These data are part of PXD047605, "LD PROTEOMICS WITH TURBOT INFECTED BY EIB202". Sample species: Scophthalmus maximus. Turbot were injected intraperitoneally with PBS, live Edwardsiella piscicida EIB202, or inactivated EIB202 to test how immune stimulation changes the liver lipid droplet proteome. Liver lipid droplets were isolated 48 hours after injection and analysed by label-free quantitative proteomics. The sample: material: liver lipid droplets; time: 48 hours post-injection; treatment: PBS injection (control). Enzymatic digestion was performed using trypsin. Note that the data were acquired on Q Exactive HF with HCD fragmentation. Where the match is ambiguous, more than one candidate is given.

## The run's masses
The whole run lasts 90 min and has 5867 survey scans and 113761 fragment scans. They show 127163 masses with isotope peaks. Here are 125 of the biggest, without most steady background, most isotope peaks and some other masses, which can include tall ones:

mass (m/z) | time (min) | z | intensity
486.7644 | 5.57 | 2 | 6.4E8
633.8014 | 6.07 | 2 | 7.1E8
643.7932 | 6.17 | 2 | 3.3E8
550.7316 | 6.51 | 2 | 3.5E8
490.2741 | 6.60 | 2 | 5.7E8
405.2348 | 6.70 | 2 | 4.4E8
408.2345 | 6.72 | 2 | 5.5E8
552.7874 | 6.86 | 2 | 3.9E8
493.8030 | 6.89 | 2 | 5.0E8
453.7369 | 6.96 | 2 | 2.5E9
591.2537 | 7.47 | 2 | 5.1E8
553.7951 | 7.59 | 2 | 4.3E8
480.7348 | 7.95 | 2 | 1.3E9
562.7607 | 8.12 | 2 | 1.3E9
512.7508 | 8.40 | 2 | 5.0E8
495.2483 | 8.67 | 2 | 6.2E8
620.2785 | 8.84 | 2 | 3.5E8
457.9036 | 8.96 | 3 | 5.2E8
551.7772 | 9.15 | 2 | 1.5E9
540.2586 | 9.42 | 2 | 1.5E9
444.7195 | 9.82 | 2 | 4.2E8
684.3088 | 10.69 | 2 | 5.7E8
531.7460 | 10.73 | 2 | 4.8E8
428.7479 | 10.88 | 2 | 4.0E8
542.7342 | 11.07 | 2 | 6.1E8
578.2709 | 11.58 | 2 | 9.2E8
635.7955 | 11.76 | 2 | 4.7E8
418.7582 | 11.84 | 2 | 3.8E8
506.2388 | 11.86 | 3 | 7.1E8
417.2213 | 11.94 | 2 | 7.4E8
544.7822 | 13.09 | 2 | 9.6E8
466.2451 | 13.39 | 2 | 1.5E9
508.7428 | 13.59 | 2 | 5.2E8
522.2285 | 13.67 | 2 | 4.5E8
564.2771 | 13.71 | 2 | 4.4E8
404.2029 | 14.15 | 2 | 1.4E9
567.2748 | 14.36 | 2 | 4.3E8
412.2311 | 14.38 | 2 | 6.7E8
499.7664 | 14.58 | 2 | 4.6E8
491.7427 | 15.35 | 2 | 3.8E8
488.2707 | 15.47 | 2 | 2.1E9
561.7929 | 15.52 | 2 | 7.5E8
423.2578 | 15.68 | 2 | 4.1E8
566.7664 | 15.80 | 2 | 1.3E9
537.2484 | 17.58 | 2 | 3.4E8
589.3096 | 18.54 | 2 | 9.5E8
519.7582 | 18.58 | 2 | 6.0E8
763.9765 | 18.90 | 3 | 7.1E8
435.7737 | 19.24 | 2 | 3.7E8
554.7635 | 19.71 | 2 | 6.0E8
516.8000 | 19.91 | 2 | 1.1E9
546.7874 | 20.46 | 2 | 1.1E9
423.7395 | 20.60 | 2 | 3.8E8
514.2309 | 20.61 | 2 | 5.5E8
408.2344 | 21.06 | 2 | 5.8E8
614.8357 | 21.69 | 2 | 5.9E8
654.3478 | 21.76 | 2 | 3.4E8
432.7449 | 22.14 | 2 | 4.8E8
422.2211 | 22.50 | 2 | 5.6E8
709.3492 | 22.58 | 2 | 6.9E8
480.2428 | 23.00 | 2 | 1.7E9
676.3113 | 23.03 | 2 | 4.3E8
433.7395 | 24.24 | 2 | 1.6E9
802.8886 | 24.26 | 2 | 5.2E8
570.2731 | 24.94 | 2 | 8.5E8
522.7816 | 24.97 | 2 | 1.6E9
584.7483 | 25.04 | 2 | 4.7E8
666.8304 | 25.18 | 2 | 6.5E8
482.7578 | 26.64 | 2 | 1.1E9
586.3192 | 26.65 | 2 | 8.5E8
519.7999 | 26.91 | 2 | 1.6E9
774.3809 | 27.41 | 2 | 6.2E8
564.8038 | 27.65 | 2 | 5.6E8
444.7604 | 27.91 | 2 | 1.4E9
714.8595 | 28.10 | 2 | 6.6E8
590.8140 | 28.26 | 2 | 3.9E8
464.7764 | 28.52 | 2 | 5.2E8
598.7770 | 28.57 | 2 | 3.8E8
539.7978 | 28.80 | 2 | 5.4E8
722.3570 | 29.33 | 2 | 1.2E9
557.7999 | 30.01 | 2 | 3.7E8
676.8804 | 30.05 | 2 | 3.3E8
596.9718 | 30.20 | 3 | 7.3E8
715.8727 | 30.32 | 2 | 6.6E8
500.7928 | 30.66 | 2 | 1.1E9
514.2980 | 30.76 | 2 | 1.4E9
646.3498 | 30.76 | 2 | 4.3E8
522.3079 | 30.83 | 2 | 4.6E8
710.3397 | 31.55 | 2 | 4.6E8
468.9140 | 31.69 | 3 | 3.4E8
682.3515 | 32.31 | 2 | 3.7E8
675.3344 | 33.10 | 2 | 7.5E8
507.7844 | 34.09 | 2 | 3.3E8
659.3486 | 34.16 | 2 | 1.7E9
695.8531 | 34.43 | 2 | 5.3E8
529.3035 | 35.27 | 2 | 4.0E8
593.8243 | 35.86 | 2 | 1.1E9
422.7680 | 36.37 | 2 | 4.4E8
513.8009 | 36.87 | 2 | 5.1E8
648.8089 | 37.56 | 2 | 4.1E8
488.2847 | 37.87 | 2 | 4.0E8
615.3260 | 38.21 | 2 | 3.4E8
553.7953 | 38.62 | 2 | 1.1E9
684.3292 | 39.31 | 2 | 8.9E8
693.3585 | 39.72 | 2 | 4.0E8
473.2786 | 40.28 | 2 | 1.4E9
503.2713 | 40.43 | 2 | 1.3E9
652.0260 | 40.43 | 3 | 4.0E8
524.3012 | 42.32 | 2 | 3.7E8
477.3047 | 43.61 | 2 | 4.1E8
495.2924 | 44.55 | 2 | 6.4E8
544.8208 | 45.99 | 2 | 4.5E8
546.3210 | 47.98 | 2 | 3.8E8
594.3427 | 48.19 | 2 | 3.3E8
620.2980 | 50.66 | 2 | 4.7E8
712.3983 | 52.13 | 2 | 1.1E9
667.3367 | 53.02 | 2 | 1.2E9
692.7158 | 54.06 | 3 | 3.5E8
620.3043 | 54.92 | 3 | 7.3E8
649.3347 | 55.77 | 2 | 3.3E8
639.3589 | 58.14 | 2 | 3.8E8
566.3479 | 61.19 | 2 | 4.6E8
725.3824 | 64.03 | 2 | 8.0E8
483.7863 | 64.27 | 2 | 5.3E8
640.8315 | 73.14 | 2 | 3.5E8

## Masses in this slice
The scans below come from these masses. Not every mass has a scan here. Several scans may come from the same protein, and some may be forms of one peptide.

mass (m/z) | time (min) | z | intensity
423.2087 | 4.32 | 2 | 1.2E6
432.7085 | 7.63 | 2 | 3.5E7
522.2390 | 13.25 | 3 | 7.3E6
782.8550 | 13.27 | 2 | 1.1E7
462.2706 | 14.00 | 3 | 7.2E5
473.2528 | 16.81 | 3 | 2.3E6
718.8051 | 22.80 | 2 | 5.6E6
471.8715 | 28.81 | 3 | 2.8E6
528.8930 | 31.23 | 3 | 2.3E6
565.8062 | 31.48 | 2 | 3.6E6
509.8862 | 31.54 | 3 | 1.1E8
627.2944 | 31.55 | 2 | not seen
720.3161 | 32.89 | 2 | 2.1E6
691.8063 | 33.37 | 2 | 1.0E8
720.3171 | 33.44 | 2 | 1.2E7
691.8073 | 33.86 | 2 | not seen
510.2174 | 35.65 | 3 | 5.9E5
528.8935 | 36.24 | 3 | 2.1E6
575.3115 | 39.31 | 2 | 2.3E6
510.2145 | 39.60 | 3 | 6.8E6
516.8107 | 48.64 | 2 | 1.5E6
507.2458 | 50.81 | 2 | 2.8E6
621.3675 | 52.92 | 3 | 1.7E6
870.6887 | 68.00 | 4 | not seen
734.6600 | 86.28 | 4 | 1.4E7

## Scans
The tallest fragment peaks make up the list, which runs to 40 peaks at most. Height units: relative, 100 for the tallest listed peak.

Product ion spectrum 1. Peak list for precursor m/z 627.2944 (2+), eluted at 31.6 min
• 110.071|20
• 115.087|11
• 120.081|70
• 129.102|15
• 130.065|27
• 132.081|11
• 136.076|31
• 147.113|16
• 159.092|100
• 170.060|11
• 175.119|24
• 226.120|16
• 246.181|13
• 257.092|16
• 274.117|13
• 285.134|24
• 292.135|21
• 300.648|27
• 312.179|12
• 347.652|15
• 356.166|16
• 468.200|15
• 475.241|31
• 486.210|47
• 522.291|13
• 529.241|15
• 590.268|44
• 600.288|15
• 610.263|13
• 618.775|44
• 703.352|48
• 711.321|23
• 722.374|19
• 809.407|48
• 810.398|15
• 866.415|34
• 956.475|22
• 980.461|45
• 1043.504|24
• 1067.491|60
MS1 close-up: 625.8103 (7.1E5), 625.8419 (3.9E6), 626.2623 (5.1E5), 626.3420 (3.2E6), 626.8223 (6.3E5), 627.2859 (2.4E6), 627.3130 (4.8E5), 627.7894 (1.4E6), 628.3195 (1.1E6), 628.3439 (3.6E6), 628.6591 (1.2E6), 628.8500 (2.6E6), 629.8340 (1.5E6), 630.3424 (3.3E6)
Matched peaks:
mz,ion
110.071,imm H
136.076,imm Y
159.092,imm W
175.119,y1
274.117,b2
312.179,y2
475.241,y3
529.241,int. LDYH
590.268,y4
618.775,prec-NH3^2
703.352,y5
866.415,y6
980.461,y7
1067.491,y8
What it could be:
1. WSNYLDYHR	0.90
Source protein: Cytochrome c oxidase subunit (LOC118287378, A0A2U9CP18)

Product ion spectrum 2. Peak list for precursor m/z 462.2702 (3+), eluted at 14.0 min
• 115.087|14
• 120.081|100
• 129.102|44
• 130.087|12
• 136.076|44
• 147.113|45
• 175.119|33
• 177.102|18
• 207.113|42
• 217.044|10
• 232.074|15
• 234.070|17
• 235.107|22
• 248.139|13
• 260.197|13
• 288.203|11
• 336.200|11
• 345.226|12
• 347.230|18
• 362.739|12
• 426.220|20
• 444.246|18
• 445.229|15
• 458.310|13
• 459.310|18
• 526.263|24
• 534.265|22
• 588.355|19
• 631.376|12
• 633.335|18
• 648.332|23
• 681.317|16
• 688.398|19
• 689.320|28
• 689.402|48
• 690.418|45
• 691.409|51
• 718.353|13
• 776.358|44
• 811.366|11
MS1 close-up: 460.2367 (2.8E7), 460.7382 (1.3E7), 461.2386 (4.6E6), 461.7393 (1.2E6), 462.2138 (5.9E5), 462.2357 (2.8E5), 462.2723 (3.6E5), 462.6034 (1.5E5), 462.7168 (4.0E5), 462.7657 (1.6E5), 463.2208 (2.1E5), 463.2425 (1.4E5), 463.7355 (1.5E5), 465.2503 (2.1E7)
Matched peaks:
mz,ion
129.102,y1-H2O
130.087,y1-NH3
147.113,y1
534.265,y5
633.335,y6
What it could be:
1. KEGKPLVVWGSGK	0.80
Source protein: GDP-L-fucose synthase (GFUS, A0A8D3CL33), if the peptide is right

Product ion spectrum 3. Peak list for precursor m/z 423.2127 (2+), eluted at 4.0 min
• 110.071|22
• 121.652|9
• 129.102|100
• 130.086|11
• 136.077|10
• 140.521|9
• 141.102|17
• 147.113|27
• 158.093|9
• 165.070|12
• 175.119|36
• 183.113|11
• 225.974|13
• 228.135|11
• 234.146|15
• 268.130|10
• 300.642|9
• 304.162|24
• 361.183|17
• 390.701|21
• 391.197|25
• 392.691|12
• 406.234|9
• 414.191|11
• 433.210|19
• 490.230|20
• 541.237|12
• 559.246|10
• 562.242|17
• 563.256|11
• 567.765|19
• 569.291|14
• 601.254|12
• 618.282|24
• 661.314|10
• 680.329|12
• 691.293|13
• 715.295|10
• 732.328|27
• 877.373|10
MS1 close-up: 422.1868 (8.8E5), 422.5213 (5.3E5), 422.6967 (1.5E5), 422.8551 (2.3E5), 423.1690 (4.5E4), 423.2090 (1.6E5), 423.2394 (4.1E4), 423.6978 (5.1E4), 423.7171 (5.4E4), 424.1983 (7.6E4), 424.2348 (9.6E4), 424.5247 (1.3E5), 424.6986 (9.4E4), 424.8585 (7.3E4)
Matched peaks: no ion series assigned
What it could be: unidentified

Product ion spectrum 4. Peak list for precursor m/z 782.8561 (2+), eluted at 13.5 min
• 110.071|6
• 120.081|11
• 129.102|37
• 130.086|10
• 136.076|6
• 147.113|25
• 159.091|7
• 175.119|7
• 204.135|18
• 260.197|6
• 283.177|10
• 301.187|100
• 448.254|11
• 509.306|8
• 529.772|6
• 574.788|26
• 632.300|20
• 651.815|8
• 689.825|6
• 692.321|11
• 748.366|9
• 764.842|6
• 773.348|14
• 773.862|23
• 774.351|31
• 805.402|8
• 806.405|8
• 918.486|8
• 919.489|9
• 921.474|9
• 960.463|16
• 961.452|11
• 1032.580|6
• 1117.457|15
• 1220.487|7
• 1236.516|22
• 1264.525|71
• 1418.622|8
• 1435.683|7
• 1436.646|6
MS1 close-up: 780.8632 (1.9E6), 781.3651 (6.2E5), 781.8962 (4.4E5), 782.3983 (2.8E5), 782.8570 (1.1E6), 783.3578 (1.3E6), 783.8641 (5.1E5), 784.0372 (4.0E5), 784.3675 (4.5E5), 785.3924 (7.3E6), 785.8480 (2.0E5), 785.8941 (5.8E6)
Matched peaks:
mz,ion
120.081,imm F
129.102,y1-H2O
130.086,y1-NH3
147.113,y1
159.091,imm W
204.135,y2
283.177,y3-H2O
301.187,y3
448.254,y4
574.788,y10^2
632.300,y11^2
689.825,y12^2
774.351,prec-NH3^2
1117.457,b9
1264.525,b10
What it could be:
1. WDDQREEGTFPGK	0.99
Source protein: Cytochrome c oxidase subunit (LOC118287378, A0A2U9CP18)

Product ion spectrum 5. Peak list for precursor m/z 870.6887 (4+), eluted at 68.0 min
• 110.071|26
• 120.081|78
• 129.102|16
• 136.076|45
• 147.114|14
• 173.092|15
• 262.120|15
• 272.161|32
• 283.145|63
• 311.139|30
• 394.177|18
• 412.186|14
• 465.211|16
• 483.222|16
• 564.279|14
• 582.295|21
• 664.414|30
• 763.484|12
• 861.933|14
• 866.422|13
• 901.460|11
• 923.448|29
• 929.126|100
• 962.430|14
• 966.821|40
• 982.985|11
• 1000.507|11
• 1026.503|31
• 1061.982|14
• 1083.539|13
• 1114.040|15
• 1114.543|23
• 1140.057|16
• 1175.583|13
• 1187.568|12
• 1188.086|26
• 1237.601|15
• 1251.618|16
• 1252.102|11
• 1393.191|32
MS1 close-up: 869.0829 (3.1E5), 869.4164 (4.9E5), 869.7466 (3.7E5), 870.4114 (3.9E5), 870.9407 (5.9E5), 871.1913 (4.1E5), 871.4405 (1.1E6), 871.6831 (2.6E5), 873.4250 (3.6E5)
Matched peaks:
mz,ion
110.071,imm H
120.081,imm F
129.102,y1-H2O
136.076,imm Y
147.114,y1
173.092,int. TA
262.120,int. NF
272.161,int. TAV
283.145,a2
311.139,b2
394.177,b3-H2O
412.186,b3
465.211,b4-H2O
483.222,b4
564.279,b5-H2O
582.295,b5
664.414,y6
763.484,y7
866.422,prec-NH3^4
929.126,y25^3
966.821,y26^3
1114.040,y20^2
1114.543,y20^2 isotope
1187.568,y21^2
1393.191,y25^2
What it could be:
1. FYTAVIPTNVFGPHDNFC(+57.02)IDDGHVVPGLIHK	0.90
Source protein: GDP-L-fucose synthase (GFUS, A0A8D3CL33)

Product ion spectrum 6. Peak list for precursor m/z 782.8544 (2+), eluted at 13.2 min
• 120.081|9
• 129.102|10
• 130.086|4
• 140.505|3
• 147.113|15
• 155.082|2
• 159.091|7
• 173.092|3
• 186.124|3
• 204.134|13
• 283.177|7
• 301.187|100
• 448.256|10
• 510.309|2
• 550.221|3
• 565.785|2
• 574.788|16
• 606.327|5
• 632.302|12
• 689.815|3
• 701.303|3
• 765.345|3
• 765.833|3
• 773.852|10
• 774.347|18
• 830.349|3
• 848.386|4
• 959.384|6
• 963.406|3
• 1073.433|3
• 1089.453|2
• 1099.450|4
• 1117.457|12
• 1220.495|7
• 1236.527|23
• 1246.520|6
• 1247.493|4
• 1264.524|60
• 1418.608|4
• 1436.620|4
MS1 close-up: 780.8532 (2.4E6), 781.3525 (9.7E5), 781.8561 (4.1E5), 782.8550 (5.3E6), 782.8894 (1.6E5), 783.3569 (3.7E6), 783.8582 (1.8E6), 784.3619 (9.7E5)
Same precursor as scan 4 and at about the same time. Recurring here: scan 4's b10, y1, y2, y3, y4, y10^2, y11^2 and y12^2.
Matched peaks:
mz,ion
120.081,imm F
129.102,y1-H2O
130.086,y1-NH3
147.113,y1
155.082,int. PG
159.091,imm W
186.124,y2-H2O
204.134,y2
283.177,y3-H2O
301.187,y3
448.256,y4
550.221,b9-H2O^2
565.785,y10-H2O^2
574.788,y10^2
606.327,y6
632.302,y11^2
689.815,y12^2
701.303,b5
773.852,prec-H2O^2
774.347,prec-NH3^2
830.349,b6
959.384,b7
1089.453,a9
1099.450,b9-H2O
1117.457,b9
1236.527,a10
1246.520,b10-H2O
1247.493,b10-NH3
1264.524,b10
1418.608,b12
What it could be:
1. WDDQREEGTFPGK	0.99
Source protein: Cytochrome c oxidase subunit (LOC118287378, A0A2U9CP18)

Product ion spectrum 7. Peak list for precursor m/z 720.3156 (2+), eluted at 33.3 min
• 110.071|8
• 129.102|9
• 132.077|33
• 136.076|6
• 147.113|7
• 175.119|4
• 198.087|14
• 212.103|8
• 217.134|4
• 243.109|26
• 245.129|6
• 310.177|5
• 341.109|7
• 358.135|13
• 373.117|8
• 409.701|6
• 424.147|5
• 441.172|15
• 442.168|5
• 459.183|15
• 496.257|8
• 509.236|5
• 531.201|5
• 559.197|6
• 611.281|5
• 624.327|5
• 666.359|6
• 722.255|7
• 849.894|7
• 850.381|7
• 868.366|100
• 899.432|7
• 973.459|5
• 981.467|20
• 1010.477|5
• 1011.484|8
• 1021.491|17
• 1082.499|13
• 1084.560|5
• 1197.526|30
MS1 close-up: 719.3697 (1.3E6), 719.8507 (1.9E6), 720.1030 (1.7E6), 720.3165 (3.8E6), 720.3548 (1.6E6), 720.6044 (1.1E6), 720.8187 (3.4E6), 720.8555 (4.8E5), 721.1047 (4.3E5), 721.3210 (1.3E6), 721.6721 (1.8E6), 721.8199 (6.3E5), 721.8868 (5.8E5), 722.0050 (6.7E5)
Matched peaks:
mz,ion
129.102,y1-H2O
136.076,imm Y
147.113,y1
243.109,b2
310.177,y2
341.109,b3-NH3
358.135,b3
373.117,int. PC(+57.02)D
441.172,b4-H2O
459.183,b4
496.257,y3
559.197,int. PC(+57.02)DW
611.281,y4
868.366,y6
1082.499,y8
1197.526,y9
What it could be:
1. (+57.02)-GQDTLPC(+57.02)DWYK	0.70
Source protein: Cytochrome c oxidase subunit (LOC118287378, A0A2U9CP18), if the peptide is right

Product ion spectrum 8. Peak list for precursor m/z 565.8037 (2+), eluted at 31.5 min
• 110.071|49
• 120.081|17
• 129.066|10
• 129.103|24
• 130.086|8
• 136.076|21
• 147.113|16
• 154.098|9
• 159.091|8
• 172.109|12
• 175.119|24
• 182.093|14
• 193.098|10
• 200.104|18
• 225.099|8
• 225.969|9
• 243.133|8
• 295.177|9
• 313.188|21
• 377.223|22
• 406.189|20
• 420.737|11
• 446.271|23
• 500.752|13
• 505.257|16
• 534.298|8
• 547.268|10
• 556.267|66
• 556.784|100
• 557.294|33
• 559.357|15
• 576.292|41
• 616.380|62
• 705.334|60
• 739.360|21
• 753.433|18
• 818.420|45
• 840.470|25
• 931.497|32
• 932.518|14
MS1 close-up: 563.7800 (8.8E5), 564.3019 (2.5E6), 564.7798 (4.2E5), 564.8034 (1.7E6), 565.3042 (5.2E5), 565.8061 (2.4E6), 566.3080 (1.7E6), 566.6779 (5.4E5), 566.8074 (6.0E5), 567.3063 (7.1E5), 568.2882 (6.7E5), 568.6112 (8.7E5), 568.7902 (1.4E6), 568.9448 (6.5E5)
Matched peaks:
mz,ion
172.109,a2
175.119,y1
182.093,b2-H2O
200.104,b2
295.177,b3-H2O
313.188,b3
406.189,y3
505.257,y4
557.294,prec-NH3^2
576.292,y5
705.334,y6
818.420,y7
931.497,y8
What it could be:
1. QALLEAVAC(+57.02)R	0.99
Source protein: Trafficking protein particle complex subunit 12 (TRAPPC12, A0A2U9CK83)

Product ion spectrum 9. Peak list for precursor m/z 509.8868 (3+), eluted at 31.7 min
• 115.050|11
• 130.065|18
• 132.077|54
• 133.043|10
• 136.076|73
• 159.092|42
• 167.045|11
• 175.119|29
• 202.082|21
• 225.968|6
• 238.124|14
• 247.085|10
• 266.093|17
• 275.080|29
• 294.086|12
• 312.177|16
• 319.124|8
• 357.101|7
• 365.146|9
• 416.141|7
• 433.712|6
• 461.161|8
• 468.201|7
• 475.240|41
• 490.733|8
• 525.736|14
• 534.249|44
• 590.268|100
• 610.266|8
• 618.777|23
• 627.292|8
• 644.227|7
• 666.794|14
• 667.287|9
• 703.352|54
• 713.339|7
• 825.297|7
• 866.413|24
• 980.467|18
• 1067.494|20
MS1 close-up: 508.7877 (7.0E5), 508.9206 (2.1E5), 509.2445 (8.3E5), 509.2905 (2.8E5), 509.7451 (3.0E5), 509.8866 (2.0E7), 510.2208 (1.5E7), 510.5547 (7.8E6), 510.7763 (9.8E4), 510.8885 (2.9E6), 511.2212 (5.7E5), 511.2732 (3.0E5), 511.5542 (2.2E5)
Compared with scan 1, the neutral mass is about 274.06 Da heavier. Shared peaks include scan 1's y1, y2, y3, y4, y5, y6, y7 and y8.
Matched peaks:
mz,ion
133.043,imm C(cam)
136.076,imm Y
159.092,imm W
175.119,y1
202.082,int. SN
238.124,y3^2
247.085,a2
275.080,b2
312.177,y2
365.146,int. SNY
433.712,y6^2
461.161,b3
475.240,y3
490.733,y7^2
525.736,y8-NH3^2
534.249,y8^2
590.268,y4
618.777,y9-NH3^2
627.292,y9^2
644.227,b5-H2O
703.352,y5
825.297,b6
866.413,y6
980.467,y7
1067.494,y8
What it could be:
1. NC(+57.02)WSNYLDYHR	0.99
Source protein: Cytochrome c oxidase subunit (LOC118287378, A0A2U9CP18)

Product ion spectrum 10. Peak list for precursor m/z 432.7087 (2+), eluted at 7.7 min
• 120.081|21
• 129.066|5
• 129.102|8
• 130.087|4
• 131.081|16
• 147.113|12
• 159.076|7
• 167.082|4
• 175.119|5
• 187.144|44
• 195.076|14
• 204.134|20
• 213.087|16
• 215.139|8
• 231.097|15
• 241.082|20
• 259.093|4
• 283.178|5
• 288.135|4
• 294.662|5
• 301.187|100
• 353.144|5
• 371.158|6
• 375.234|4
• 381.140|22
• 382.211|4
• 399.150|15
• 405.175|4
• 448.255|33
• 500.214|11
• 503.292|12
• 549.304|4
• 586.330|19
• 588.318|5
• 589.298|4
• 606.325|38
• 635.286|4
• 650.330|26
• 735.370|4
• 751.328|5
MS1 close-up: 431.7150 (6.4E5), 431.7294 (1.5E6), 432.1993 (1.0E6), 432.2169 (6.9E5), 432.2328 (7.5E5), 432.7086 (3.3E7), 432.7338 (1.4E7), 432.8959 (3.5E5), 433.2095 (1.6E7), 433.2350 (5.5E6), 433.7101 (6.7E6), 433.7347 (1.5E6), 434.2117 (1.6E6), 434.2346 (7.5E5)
Compared with scan 6, this peptide measures about 700.29 Da lighter. The peaks in common include that scan's y1, y2, y3, y4 and y6. Shifted by that mass: scan 6's b7 to 259.093 (b2 here).
Matched peaks:
mz,ion
120.081,imm F
129.102,y1-H2O
130.087,y1-NH3
131.081,int. GT-CO
147.113,y1
159.076,int. GT
204.134,y2
231.097,a2
241.082,b2-H2O
259.093,b2
283.178,y3-H2O
294.662,y6-H2O^2
301.187,y3
399.150,b4-H2O
448.255,y4
549.304,y5
588.318,y6-H2O
589.298,y6-NH3
606.325,y6
735.370,y7
What it could be:
1. EEGTFPGK	0.99
Source protein: Cytochrome c oxidase subunit (LOC118287378, A0A2U9CP18)

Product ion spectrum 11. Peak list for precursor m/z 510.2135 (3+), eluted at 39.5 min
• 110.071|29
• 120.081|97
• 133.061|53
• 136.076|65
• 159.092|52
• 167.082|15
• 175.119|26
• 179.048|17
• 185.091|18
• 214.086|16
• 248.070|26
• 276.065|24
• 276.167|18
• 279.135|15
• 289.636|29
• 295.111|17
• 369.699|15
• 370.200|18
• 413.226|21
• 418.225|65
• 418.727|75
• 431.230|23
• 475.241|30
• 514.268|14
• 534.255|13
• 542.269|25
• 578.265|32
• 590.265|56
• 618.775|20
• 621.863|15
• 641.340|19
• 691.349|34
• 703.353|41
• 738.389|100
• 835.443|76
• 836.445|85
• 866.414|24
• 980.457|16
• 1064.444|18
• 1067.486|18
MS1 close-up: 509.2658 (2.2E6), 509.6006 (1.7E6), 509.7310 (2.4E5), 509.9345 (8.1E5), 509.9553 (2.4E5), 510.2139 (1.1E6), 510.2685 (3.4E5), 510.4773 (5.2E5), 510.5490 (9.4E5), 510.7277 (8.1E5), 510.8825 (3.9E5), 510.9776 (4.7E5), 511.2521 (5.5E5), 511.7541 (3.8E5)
Against scan 9, the neutral mass is about 0.98 Da heavier. Recurring here: that scan's y1, y3, y4, y5, y6, y7, y8 and y8^2. Moved by the same mass: that scan's b2 to 276.065.
Matched peaks:
mz,ion
110.071,imm H
136.076,imm Y
159.092,imm W
175.119,y1
248.070,a2
276.065,b2
475.241,y3
534.255,y8^2
590.265,y4
618.775,y9-NH3^2
703.353,y5
866.414,y6
980.457,y7
1067.486,y8
What it could be:
1. N(+0.98)C(+57.02)WSNYLDYHR	0.99
Source protein: Cytochrome c oxidase subunit (LOC118287378, A0A2U9CP18)

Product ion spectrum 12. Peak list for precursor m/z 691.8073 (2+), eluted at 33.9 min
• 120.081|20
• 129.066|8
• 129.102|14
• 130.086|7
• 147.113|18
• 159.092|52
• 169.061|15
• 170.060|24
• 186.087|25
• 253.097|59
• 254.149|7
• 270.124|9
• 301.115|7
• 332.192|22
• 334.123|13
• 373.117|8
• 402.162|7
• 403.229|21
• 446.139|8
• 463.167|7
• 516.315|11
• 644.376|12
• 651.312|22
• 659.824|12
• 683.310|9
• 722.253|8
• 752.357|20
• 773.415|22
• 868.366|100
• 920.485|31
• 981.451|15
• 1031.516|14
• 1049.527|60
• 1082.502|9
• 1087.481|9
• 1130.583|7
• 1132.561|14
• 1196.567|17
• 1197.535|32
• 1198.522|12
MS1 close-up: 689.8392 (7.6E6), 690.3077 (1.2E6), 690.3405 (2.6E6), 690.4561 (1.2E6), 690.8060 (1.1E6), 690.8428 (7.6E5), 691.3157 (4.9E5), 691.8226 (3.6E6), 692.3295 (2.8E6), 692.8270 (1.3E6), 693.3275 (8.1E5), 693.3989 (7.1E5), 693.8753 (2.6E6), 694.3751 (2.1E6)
Matched peaks:
mz,ion
129.102,y1-H2O
130.086,y1-NH3
147.113,y1
159.092,imm W
169.061,b2-NH3
186.087,b2
301.115,b3
373.117,int. PC(+57.02)D
402.162,b4
868.366,y6
981.451,y7
1082.502,y8
1197.535,y9
What it could be:
1. GQDTLPC(+57.02)DWYK	0.99
Source protein: Cytochrome c oxidase subunit (LOC118287378, A0A2U9CP18)
Likely interfering peptide: WM(+15.99)EFEQLAGQK (2+), giving y3 332.192, b2 334.123, y4 403.229, b3 463.167, y5 516.315, y6 644.376, y7 773.415, y8 920.485, y9 1049.527, y10 1196.567

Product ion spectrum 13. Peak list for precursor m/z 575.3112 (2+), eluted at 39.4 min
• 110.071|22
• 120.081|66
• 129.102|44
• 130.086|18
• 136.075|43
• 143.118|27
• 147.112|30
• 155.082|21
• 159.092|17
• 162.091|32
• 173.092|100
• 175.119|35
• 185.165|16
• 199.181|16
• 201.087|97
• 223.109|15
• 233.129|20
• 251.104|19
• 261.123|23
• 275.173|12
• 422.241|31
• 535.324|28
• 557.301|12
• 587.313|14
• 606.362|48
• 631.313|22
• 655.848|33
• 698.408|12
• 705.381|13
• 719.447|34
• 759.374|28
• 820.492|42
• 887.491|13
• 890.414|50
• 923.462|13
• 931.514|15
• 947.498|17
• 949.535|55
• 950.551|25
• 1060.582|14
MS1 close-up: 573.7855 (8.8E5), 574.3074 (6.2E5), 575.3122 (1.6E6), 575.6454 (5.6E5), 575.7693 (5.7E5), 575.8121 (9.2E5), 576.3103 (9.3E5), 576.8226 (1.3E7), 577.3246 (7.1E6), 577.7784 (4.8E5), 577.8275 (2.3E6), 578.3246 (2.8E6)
Matched peaks:
mz,ion
120.081,imm F
129.102,y1-H2O
130.086,y1-NH3
147.112,y1
173.092,a2
201.087,b2
275.173,y2
422.241,y3
535.324,y4
606.362,y5
719.447,y6
820.492,y7
931.514,y8-H2O
949.535,y8
What it could be:
1. AEETLALFQK	0.99
Source protein: GDP-L-fucose synthase (GFUS, A0A8D3CL33)

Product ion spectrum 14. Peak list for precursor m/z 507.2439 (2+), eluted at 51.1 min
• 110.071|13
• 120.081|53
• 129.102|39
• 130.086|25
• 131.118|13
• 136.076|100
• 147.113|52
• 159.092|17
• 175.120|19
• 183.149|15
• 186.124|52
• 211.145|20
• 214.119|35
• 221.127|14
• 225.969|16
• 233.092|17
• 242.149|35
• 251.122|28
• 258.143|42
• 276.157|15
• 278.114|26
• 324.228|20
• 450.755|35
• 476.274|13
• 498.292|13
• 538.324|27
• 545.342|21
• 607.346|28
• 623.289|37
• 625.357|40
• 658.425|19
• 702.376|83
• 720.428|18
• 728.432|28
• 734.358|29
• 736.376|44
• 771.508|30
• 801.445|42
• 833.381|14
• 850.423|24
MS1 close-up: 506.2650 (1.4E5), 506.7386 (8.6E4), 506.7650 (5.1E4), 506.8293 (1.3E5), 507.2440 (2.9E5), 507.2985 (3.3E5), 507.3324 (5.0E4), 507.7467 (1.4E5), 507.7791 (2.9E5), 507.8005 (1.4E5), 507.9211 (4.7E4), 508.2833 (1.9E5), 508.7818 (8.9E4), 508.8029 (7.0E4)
Matched peaks:
mz,ion
120.081,imm F
136.076,imm Y
159.092,imm W
175.120,y1
278.114,b2
623.289,y4
736.376,y5
833.381,y6-NH3
850.423,y6
What it could be:
1. YNLDFWR	0.75
Source protein: GDP-L-fucose synthase (GFUS, A0A8D3CL33), if the peptide is right

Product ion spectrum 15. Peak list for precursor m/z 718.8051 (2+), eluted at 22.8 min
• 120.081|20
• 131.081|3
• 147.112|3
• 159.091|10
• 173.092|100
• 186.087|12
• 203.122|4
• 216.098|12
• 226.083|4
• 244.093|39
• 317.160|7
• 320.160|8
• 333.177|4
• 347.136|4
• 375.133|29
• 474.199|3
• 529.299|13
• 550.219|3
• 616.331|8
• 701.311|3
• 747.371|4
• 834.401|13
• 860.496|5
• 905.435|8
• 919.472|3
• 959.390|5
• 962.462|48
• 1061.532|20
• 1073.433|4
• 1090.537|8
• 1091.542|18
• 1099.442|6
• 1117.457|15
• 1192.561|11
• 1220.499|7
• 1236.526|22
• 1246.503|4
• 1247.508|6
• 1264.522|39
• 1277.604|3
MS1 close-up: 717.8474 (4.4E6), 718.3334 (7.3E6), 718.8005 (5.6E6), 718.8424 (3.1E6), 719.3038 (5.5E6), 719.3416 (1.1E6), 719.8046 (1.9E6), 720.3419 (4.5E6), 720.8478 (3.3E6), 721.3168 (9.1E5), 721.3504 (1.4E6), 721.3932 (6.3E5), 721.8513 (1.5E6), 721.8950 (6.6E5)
Relative to scan 6, this peptide measures about 128.10 Da lighter. The peaks in common include scan 6's b7, b9 and b10. Shifted by that mass: that scan's y3 to 173.092 (y2 here), y4 to 320.160 (y3 here).
Matched peaks:
mz,ion
120.081,imm F
159.091,imm W
173.092,y2
216.098,int. DQ-CO
244.093,int. DQ
320.160,y3
959.390,b7
1099.442,b9-H2O
1117.457,b9
1236.526,a10
1246.503,b10-H2O
1247.508,b10-NH3
1264.522,b10
What it could be:
1. WDDQREEGTFPG	0.80
Source protein: Cytochrome c oxidase subunit (LOC118287378, A0A2U9CP18), if the peptide is right

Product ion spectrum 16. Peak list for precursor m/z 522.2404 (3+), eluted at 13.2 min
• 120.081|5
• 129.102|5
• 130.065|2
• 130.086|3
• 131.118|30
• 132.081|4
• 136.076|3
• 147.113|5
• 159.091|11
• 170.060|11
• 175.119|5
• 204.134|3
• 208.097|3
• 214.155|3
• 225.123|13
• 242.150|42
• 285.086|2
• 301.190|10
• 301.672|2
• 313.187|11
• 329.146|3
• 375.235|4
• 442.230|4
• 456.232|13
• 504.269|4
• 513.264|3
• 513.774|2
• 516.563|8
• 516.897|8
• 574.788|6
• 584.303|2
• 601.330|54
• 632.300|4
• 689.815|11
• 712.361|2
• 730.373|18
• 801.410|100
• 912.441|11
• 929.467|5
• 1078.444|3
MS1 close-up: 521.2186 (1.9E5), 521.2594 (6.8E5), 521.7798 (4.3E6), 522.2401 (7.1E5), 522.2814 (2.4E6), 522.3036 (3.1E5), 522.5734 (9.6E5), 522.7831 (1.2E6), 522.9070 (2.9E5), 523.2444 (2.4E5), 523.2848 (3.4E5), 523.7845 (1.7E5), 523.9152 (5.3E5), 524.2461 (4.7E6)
The same neutral mass as scan 4, at another charge and at about the same time. The peaks in common include that scan's y1, y2, y3, y10^2, y11^2 and y12^2.
Matched peaks:
mz,ion
120.081,imm F
129.102,y1-H2O
130.086,y1-NH3
147.113,y1
159.091,imm W
204.134,y2
301.190,y3
516.563,prec-NH3^3
516.897,prec-NH3^3 isotope
574.788,y10^2
632.300,y11^2
689.815,y12^2
What it could be:
1. WDDQREEGTFPGK	0.90
Source protein: Cytochrome c oxidase subunit (LOC118287378, A0A2U9CP18)
Likely interfering peptide: LQAEPESLR (2+), giving y1 175.119, b2 242.150, b3 313.187, y3 375.235, b4 442.230, y5 601.330, y6 730.373, y7 801.410, y8 929.467

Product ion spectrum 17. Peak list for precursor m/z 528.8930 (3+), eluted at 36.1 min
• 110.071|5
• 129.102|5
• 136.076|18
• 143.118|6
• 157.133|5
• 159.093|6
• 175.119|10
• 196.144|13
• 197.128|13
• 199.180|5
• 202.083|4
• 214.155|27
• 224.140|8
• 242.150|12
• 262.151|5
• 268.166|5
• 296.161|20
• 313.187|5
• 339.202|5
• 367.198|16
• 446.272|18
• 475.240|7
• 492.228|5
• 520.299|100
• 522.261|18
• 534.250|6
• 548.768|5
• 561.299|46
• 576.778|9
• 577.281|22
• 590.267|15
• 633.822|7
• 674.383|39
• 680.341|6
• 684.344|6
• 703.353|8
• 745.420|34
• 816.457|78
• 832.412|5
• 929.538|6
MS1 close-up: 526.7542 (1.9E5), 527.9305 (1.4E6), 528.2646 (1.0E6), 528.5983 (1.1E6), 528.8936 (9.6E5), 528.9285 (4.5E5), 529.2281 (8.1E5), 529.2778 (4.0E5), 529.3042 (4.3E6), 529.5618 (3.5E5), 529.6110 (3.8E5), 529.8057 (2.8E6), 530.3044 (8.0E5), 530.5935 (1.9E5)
Matched peaks:
mz,ion
110.071,imm H
136.076,imm Y
159.093,imm W
175.119,y1
475.240,y3
534.250,y8^2
590.267,y4
703.353,y5
What it could be:
1. (+57.02)-NC(+57.02)WSNYLDYHR	0.35
Source protein: Cytochrome c oxidase subunit (LOC118287378, A0A2U9CP18), if the peptide is right

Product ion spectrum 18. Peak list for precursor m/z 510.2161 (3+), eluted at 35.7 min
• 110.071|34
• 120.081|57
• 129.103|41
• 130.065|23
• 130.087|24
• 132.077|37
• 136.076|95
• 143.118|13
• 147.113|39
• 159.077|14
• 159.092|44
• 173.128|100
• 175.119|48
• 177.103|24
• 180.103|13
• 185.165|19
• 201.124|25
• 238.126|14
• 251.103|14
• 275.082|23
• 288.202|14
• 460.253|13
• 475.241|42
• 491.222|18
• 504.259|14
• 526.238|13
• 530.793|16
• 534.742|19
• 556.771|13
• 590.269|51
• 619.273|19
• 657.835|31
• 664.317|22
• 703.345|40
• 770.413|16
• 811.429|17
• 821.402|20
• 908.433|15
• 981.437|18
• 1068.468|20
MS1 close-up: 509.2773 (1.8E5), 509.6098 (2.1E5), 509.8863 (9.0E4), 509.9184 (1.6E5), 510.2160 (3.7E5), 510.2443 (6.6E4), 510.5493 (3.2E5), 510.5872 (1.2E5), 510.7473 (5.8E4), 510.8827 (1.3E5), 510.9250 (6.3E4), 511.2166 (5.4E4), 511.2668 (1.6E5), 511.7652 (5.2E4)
Same precursor as scan 11, but 4 min earlier. A modification may sit on another residue here, which would move the fragments between the two sites. Recurring here: that scan's y1, y3, y4 and y5.
Matched peaks:
mz,ion
110.071,imm H
136.076,imm Y
159.092,imm W
175.119,y1
238.126,y3^2
275.082,b2
475.241,y3
491.222,y7^2
526.238,y8-NH3^2
534.742,y8^2
590.269,y4
619.273,y9-NH3^2
703.345,y5
981.437,y7
1068.468,y8
What it could be:
1. NC(+57.02)WSN(+0.98)YLDYHR	0.98
Source protein: Cytochrome c oxidase subunit (LOC118287378, A0A2U9CP18)

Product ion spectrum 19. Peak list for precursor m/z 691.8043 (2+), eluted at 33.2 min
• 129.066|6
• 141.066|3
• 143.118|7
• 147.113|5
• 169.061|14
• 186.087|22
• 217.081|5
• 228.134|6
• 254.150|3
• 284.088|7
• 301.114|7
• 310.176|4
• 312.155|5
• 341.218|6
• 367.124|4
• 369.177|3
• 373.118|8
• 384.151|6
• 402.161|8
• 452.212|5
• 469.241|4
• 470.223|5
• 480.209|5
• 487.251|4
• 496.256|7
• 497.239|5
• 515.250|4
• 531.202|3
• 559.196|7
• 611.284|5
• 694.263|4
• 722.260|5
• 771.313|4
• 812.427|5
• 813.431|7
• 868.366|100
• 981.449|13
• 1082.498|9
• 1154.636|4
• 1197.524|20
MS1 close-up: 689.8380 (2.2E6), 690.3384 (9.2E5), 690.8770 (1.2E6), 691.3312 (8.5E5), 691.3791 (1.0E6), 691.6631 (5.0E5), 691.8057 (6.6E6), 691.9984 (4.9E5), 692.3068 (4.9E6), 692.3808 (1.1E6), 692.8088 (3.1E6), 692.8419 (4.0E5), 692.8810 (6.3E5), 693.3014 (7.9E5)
Same precursor as scan 12. Recurring here: that scan's b2, b3, b4, y1, y6, y7, y8 and y9.
Matched peaks:
mz,ion
147.113,y1
169.061,b2-NH3
186.087,b2
217.081,int. DT
284.088,b3-NH3
301.114,b3
310.176,y2
373.118,int. PC(+57.02)D
384.151,b4-H2O
402.161,b4
487.251,a5
496.256,y3
497.239,b5-H2O
515.250,b5
559.196,int. PC(+57.02)DW
611.284,y4
722.260,int. PC(+57.02)DWY
771.313,y5
868.366,y6
981.449,y7
1082.498,y8
1197.524,y9
What it could be:
1. GQDTLPC(+57.02)DWYK	0.99
Source protein: Cytochrome c oxidase subunit (LOC118287378, A0A2U9CP18)

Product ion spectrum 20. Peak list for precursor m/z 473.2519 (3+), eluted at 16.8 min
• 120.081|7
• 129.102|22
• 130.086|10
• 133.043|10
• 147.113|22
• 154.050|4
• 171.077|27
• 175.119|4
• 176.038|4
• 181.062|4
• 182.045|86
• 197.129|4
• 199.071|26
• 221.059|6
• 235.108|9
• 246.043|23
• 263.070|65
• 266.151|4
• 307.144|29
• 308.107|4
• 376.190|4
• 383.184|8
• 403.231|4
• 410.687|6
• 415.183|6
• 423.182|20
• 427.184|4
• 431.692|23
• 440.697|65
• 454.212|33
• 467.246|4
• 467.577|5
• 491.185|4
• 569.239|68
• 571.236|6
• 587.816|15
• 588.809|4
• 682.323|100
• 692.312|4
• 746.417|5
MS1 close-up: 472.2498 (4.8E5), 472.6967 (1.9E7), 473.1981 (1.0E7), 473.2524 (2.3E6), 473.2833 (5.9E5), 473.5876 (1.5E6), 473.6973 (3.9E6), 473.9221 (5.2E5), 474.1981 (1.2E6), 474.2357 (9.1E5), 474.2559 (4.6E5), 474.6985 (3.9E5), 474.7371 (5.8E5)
Matched peaks: no ion series assigned
What it could be: not identified

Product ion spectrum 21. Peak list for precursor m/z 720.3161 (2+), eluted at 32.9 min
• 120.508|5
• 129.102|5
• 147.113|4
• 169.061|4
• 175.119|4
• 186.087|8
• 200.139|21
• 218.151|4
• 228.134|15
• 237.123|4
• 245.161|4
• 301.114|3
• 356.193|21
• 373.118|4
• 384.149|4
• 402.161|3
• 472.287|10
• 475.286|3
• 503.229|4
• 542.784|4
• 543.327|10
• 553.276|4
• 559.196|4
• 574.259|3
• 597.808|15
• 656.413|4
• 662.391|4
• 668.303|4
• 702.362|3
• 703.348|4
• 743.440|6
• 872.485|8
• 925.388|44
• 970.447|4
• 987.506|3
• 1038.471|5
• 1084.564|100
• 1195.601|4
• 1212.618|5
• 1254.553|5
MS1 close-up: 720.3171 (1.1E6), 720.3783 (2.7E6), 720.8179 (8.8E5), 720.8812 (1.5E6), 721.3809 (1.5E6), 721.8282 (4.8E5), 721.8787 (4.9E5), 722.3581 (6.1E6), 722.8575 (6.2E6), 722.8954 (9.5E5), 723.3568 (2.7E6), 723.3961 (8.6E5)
Matched peaks:
mz,ion
129.102,y1-H2O
147.113,y1
169.061,b2-NH3
186.087,b2
301.114,b3
384.149,b4-H2O
402.161,b4
668.303,y4
925.388,y6
1038.471,y7
1254.553,y9
What it could be:
1. GQDTLPC(+57.02)D(+57.02)WYK	0.35
Source protein: Cytochrome c oxidase subunit (LOC118287378, A0A2U9CP18), if the peptide is right

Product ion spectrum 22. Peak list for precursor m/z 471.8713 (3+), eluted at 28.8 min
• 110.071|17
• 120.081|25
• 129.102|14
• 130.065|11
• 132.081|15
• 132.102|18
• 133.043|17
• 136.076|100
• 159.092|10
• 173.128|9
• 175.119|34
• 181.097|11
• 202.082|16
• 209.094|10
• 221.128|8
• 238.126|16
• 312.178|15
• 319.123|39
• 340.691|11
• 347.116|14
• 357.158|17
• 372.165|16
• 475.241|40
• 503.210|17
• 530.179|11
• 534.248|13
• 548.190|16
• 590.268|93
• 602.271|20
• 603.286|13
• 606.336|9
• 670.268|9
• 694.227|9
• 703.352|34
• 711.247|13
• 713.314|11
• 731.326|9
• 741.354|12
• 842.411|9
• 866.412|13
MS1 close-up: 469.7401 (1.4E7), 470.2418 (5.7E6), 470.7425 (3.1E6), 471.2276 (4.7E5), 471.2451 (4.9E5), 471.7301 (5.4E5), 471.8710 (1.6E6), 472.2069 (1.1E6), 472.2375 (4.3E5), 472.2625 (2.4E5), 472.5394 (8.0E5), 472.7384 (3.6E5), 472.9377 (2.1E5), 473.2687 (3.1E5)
Relative to scan 9, the neutral mass is about 114.05 Da lighter. Recurring here: scan 9's y1, y2, y3, y3^2, y4, y5, y6 and y8^2. Shifted by that mass: that scan's b3 to 347.116 (b2 here), b6 to 711.247 (b5 here).
Matched peaks:
mz,ion
110.071,imm H
133.043,a1
136.076,imm Y
159.092,imm W
175.119,y1
202.082,int. SN
238.126,y3^2
312.178,y2
319.123,a2
347.116,b2
475.241,y3
530.179,b4-H2O
534.248,y8^2
548.190,b4
590.268,y4
694.227,b5-NH3
703.352,y5
711.247,b5
866.412,y6
What it could be:
1. C(+57.02)WSNYLDYHR	0.99
Source protein: Cytochrome c oxidase subunit (LOC118287378, A0A2U9CP18)

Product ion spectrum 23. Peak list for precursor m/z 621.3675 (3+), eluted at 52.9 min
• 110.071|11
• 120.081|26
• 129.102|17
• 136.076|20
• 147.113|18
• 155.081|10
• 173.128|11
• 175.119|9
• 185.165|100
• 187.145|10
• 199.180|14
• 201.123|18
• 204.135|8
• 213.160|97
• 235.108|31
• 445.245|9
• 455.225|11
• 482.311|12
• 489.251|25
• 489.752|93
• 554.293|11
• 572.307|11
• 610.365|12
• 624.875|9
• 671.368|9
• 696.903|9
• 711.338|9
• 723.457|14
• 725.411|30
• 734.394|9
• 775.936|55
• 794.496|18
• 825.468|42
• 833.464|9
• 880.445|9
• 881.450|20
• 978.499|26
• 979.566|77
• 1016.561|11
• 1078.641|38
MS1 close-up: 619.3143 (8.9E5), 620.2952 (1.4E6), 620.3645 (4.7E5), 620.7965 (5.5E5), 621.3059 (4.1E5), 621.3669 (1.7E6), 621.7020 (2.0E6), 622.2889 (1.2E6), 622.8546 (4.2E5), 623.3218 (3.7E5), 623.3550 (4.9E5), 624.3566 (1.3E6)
Matched peaks:
mz,ion
110.071,imm H
129.102,y1-H2O
147.113,y1
173.128,y3^2
185.165,a2
201.123,int. VT
213.160,b2
482.311,y4
610.365,y5
624.875,y12^2
671.368,b8
696.903,y14^2
723.457,y6
725.411,y15^2
775.936,y16^2
794.496,y7
825.468,y17^2
979.566,y9
1078.641,y10
What it could be:
1. VLVTGGSGLVGQAIQHVVK	0.99
Source protein: GDP-L-fucose synthase (GFUS, A0A8D3CL33)

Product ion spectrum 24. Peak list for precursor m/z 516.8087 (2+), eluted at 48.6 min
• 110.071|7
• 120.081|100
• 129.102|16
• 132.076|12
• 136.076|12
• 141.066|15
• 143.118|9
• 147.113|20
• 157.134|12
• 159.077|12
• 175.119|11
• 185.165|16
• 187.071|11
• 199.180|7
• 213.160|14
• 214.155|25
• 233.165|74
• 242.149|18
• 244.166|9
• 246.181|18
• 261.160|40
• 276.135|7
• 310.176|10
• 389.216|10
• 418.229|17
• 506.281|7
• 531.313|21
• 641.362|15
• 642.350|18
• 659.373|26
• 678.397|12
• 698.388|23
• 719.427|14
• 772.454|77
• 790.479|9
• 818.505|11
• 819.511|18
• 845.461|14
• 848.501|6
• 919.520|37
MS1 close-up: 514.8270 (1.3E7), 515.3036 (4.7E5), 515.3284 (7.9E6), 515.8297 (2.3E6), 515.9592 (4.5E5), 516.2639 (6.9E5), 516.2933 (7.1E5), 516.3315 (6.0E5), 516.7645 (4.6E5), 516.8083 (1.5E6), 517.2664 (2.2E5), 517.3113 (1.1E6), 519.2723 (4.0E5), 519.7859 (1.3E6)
Matched peaks:
mz,ion
120.081,imm F
129.102,y1-H2O
147.113,y1
214.155,int. LQ-CO
233.165,a2
242.149,int. LQ
246.181,y2
261.160,b2
389.216,int. FLQ
418.229,y4
531.313,y5
641.362,y6-H2O
642.350,y6-NH3
659.373,y6
772.454,y7
919.520,y8
What it could be:
1. IFLQIGDVK	0.99
Source protein: Trafficking protein particle complex subunit 12 (TRAPPC12, A0A2U9CK83)

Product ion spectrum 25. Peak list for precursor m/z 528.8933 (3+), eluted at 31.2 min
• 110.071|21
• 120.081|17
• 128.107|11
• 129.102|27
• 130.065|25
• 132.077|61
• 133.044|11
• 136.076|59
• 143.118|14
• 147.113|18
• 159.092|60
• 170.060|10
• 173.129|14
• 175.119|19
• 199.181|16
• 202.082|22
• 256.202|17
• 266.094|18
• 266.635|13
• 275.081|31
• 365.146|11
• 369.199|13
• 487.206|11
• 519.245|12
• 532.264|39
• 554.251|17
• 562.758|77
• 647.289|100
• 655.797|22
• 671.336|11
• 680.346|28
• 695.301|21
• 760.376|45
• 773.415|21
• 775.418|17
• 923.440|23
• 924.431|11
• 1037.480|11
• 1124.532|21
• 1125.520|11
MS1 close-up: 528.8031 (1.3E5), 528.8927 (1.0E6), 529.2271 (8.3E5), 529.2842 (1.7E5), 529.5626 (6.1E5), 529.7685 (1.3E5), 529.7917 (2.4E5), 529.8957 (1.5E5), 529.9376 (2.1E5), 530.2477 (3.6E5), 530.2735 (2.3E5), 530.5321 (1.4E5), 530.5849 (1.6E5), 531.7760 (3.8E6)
Compared with scan 9, the neutral mass is about 57.02 Da heavier. The peaks in common include that scan's b2 and y1. Moved by the same mass, divided by the ion's charge: scan 9's y2 to 369.199, y3 to 532.264, y3^2 to 266.635, y4 to 647.289, y5 to 760.376.
Matched peaks:
mz,ion
110.071,imm H
133.044,imm C(cam)
136.076,imm Y
159.092,imm W
175.119,y1
202.082,int. SN
266.635,y3^2
275.081,b2
365.146,int. SNY
369.199,y2
519.245,y7^2
532.264,y3
554.251,y8-NH3^2
562.758,y8^2
647.289,y4
655.797,y9^2
760.376,y5
923.440,y6
1037.480,y7
What it could be:
1. NC(+57.02)WSNYLDYH(+57.02)R	0.90
Source protein: Cytochrome c oxidase subunit (LOC118287378, A0A2U9CP18)

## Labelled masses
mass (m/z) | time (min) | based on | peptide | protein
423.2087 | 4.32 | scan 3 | unassigned | -
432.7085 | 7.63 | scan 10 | EEGTFPGK | Cytochrome c oxidase subunit (A0A2U9CP18)
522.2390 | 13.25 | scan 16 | WDDQREEGTFPGK | Cytochrome c oxidase subunit (A0A2U9CP18)
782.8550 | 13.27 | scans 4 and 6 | WDDQREEGTFPGK | Cytochrome c oxidase subunit (A0A2U9CP18)
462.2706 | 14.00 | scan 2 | KEGKPLVVWGSGK (uncertain) | GFUS, if the peptide is right
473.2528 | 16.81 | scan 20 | unassigned | -
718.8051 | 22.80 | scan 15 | WDDQREEGTFPG (uncertain) | Cytochrome c oxidase subunit (A0A2U9CP18), if the peptide is right
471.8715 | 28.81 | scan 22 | C(+57.02)WSNYLDYHR | Cytochrome c oxidase subunit (A0A2U9CP18)
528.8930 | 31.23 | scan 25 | NC(+57.02)WSNYLDYH(+57.02)R | Cytochrome c oxidase subunit (A0A2U9CP18)
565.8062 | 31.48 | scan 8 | QALLEAVAC(+57.02)R | TRAPPC12
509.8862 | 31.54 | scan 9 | NC(+57.02)WSNYLDYHR | Cytochrome c oxidase subunit (A0A2U9CP18)
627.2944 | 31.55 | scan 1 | WSNYLDYHR | Cytochrome c oxidase subunit (A0A2U9CP18)
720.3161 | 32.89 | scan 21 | GQDTLPC(+57.02)D(+57.02)WYK (only a guess) | Cytochrome c oxidase subunit (A0A2U9CP18), if the peptide is right
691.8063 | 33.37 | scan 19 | GQDTLPC(+57.02)DWYK | Cytochrome c oxidase subunit (A0A2U9CP18)
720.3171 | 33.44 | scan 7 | (+57.02)-GQDTLPC(+57.02)DWYK (uncertain) | Cytochrome c oxidase subunit (A0A2U9CP18), if the peptide is right
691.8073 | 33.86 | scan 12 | GQDTLPC(+57.02)DWYK | Cytochrome c oxidase subunit (A0A2U9CP18)
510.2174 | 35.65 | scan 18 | NC(+57.02)WSN(+0.98)YLDYHR | Cytochrome c oxidase subunit (A0A2U9CP18)
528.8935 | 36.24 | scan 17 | (+57.02)-NC(+57.02)WSNYLDYHR (only a guess) | Cytochrome c oxidase subunit (A0A2U9CP18), if the peptide is right
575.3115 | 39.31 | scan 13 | AEETLALFQK | GFUS
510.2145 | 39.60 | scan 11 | N(+0.98)C(+57.02)WSNYLDYHR | Cytochrome c oxidase subunit (A0A2U9CP18)
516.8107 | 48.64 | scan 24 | IFLQIGDVK | TRAPPC12
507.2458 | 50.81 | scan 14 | YNLDFWR (uncertain) | GFUS, if the peptide is right
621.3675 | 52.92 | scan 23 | VLVTGGSGLVGQAIQHVVK | GFUS
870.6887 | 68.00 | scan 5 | FYTAVIPTNVFGPHDNFC(+57.02)IDDGHVVPGLIHK | GFUS
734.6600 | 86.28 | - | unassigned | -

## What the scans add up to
- Scans 1, 4, 6, 9, 10, 11, 12, 16, 18, 19, 22 and 25: 6 peptides of Cytochrome c oxidase subunit (LOC118287378, A0A2U9CP18). These scans cover residues 29-39, 48-58 and 73-85 of its 86 residues. Scans 7, 15, 17 and 21 may belong here too.
- Scans 5, 13 and 23: 3 peptides of GDP-L-fucose synthase (GFUS, A0A8D3CL33). These scans cover residues 306-324, 348-357 and 461-491 of its 618 residues. Scans 2 and 14 may belong here too.
- Scans 8 and 24: 2 peptides of Trafficking protein particle complex subunit 12 (TRAPPC12, A0A2U9CK83). These scans cover residues 694-702 and 819-828 of its 841 residues.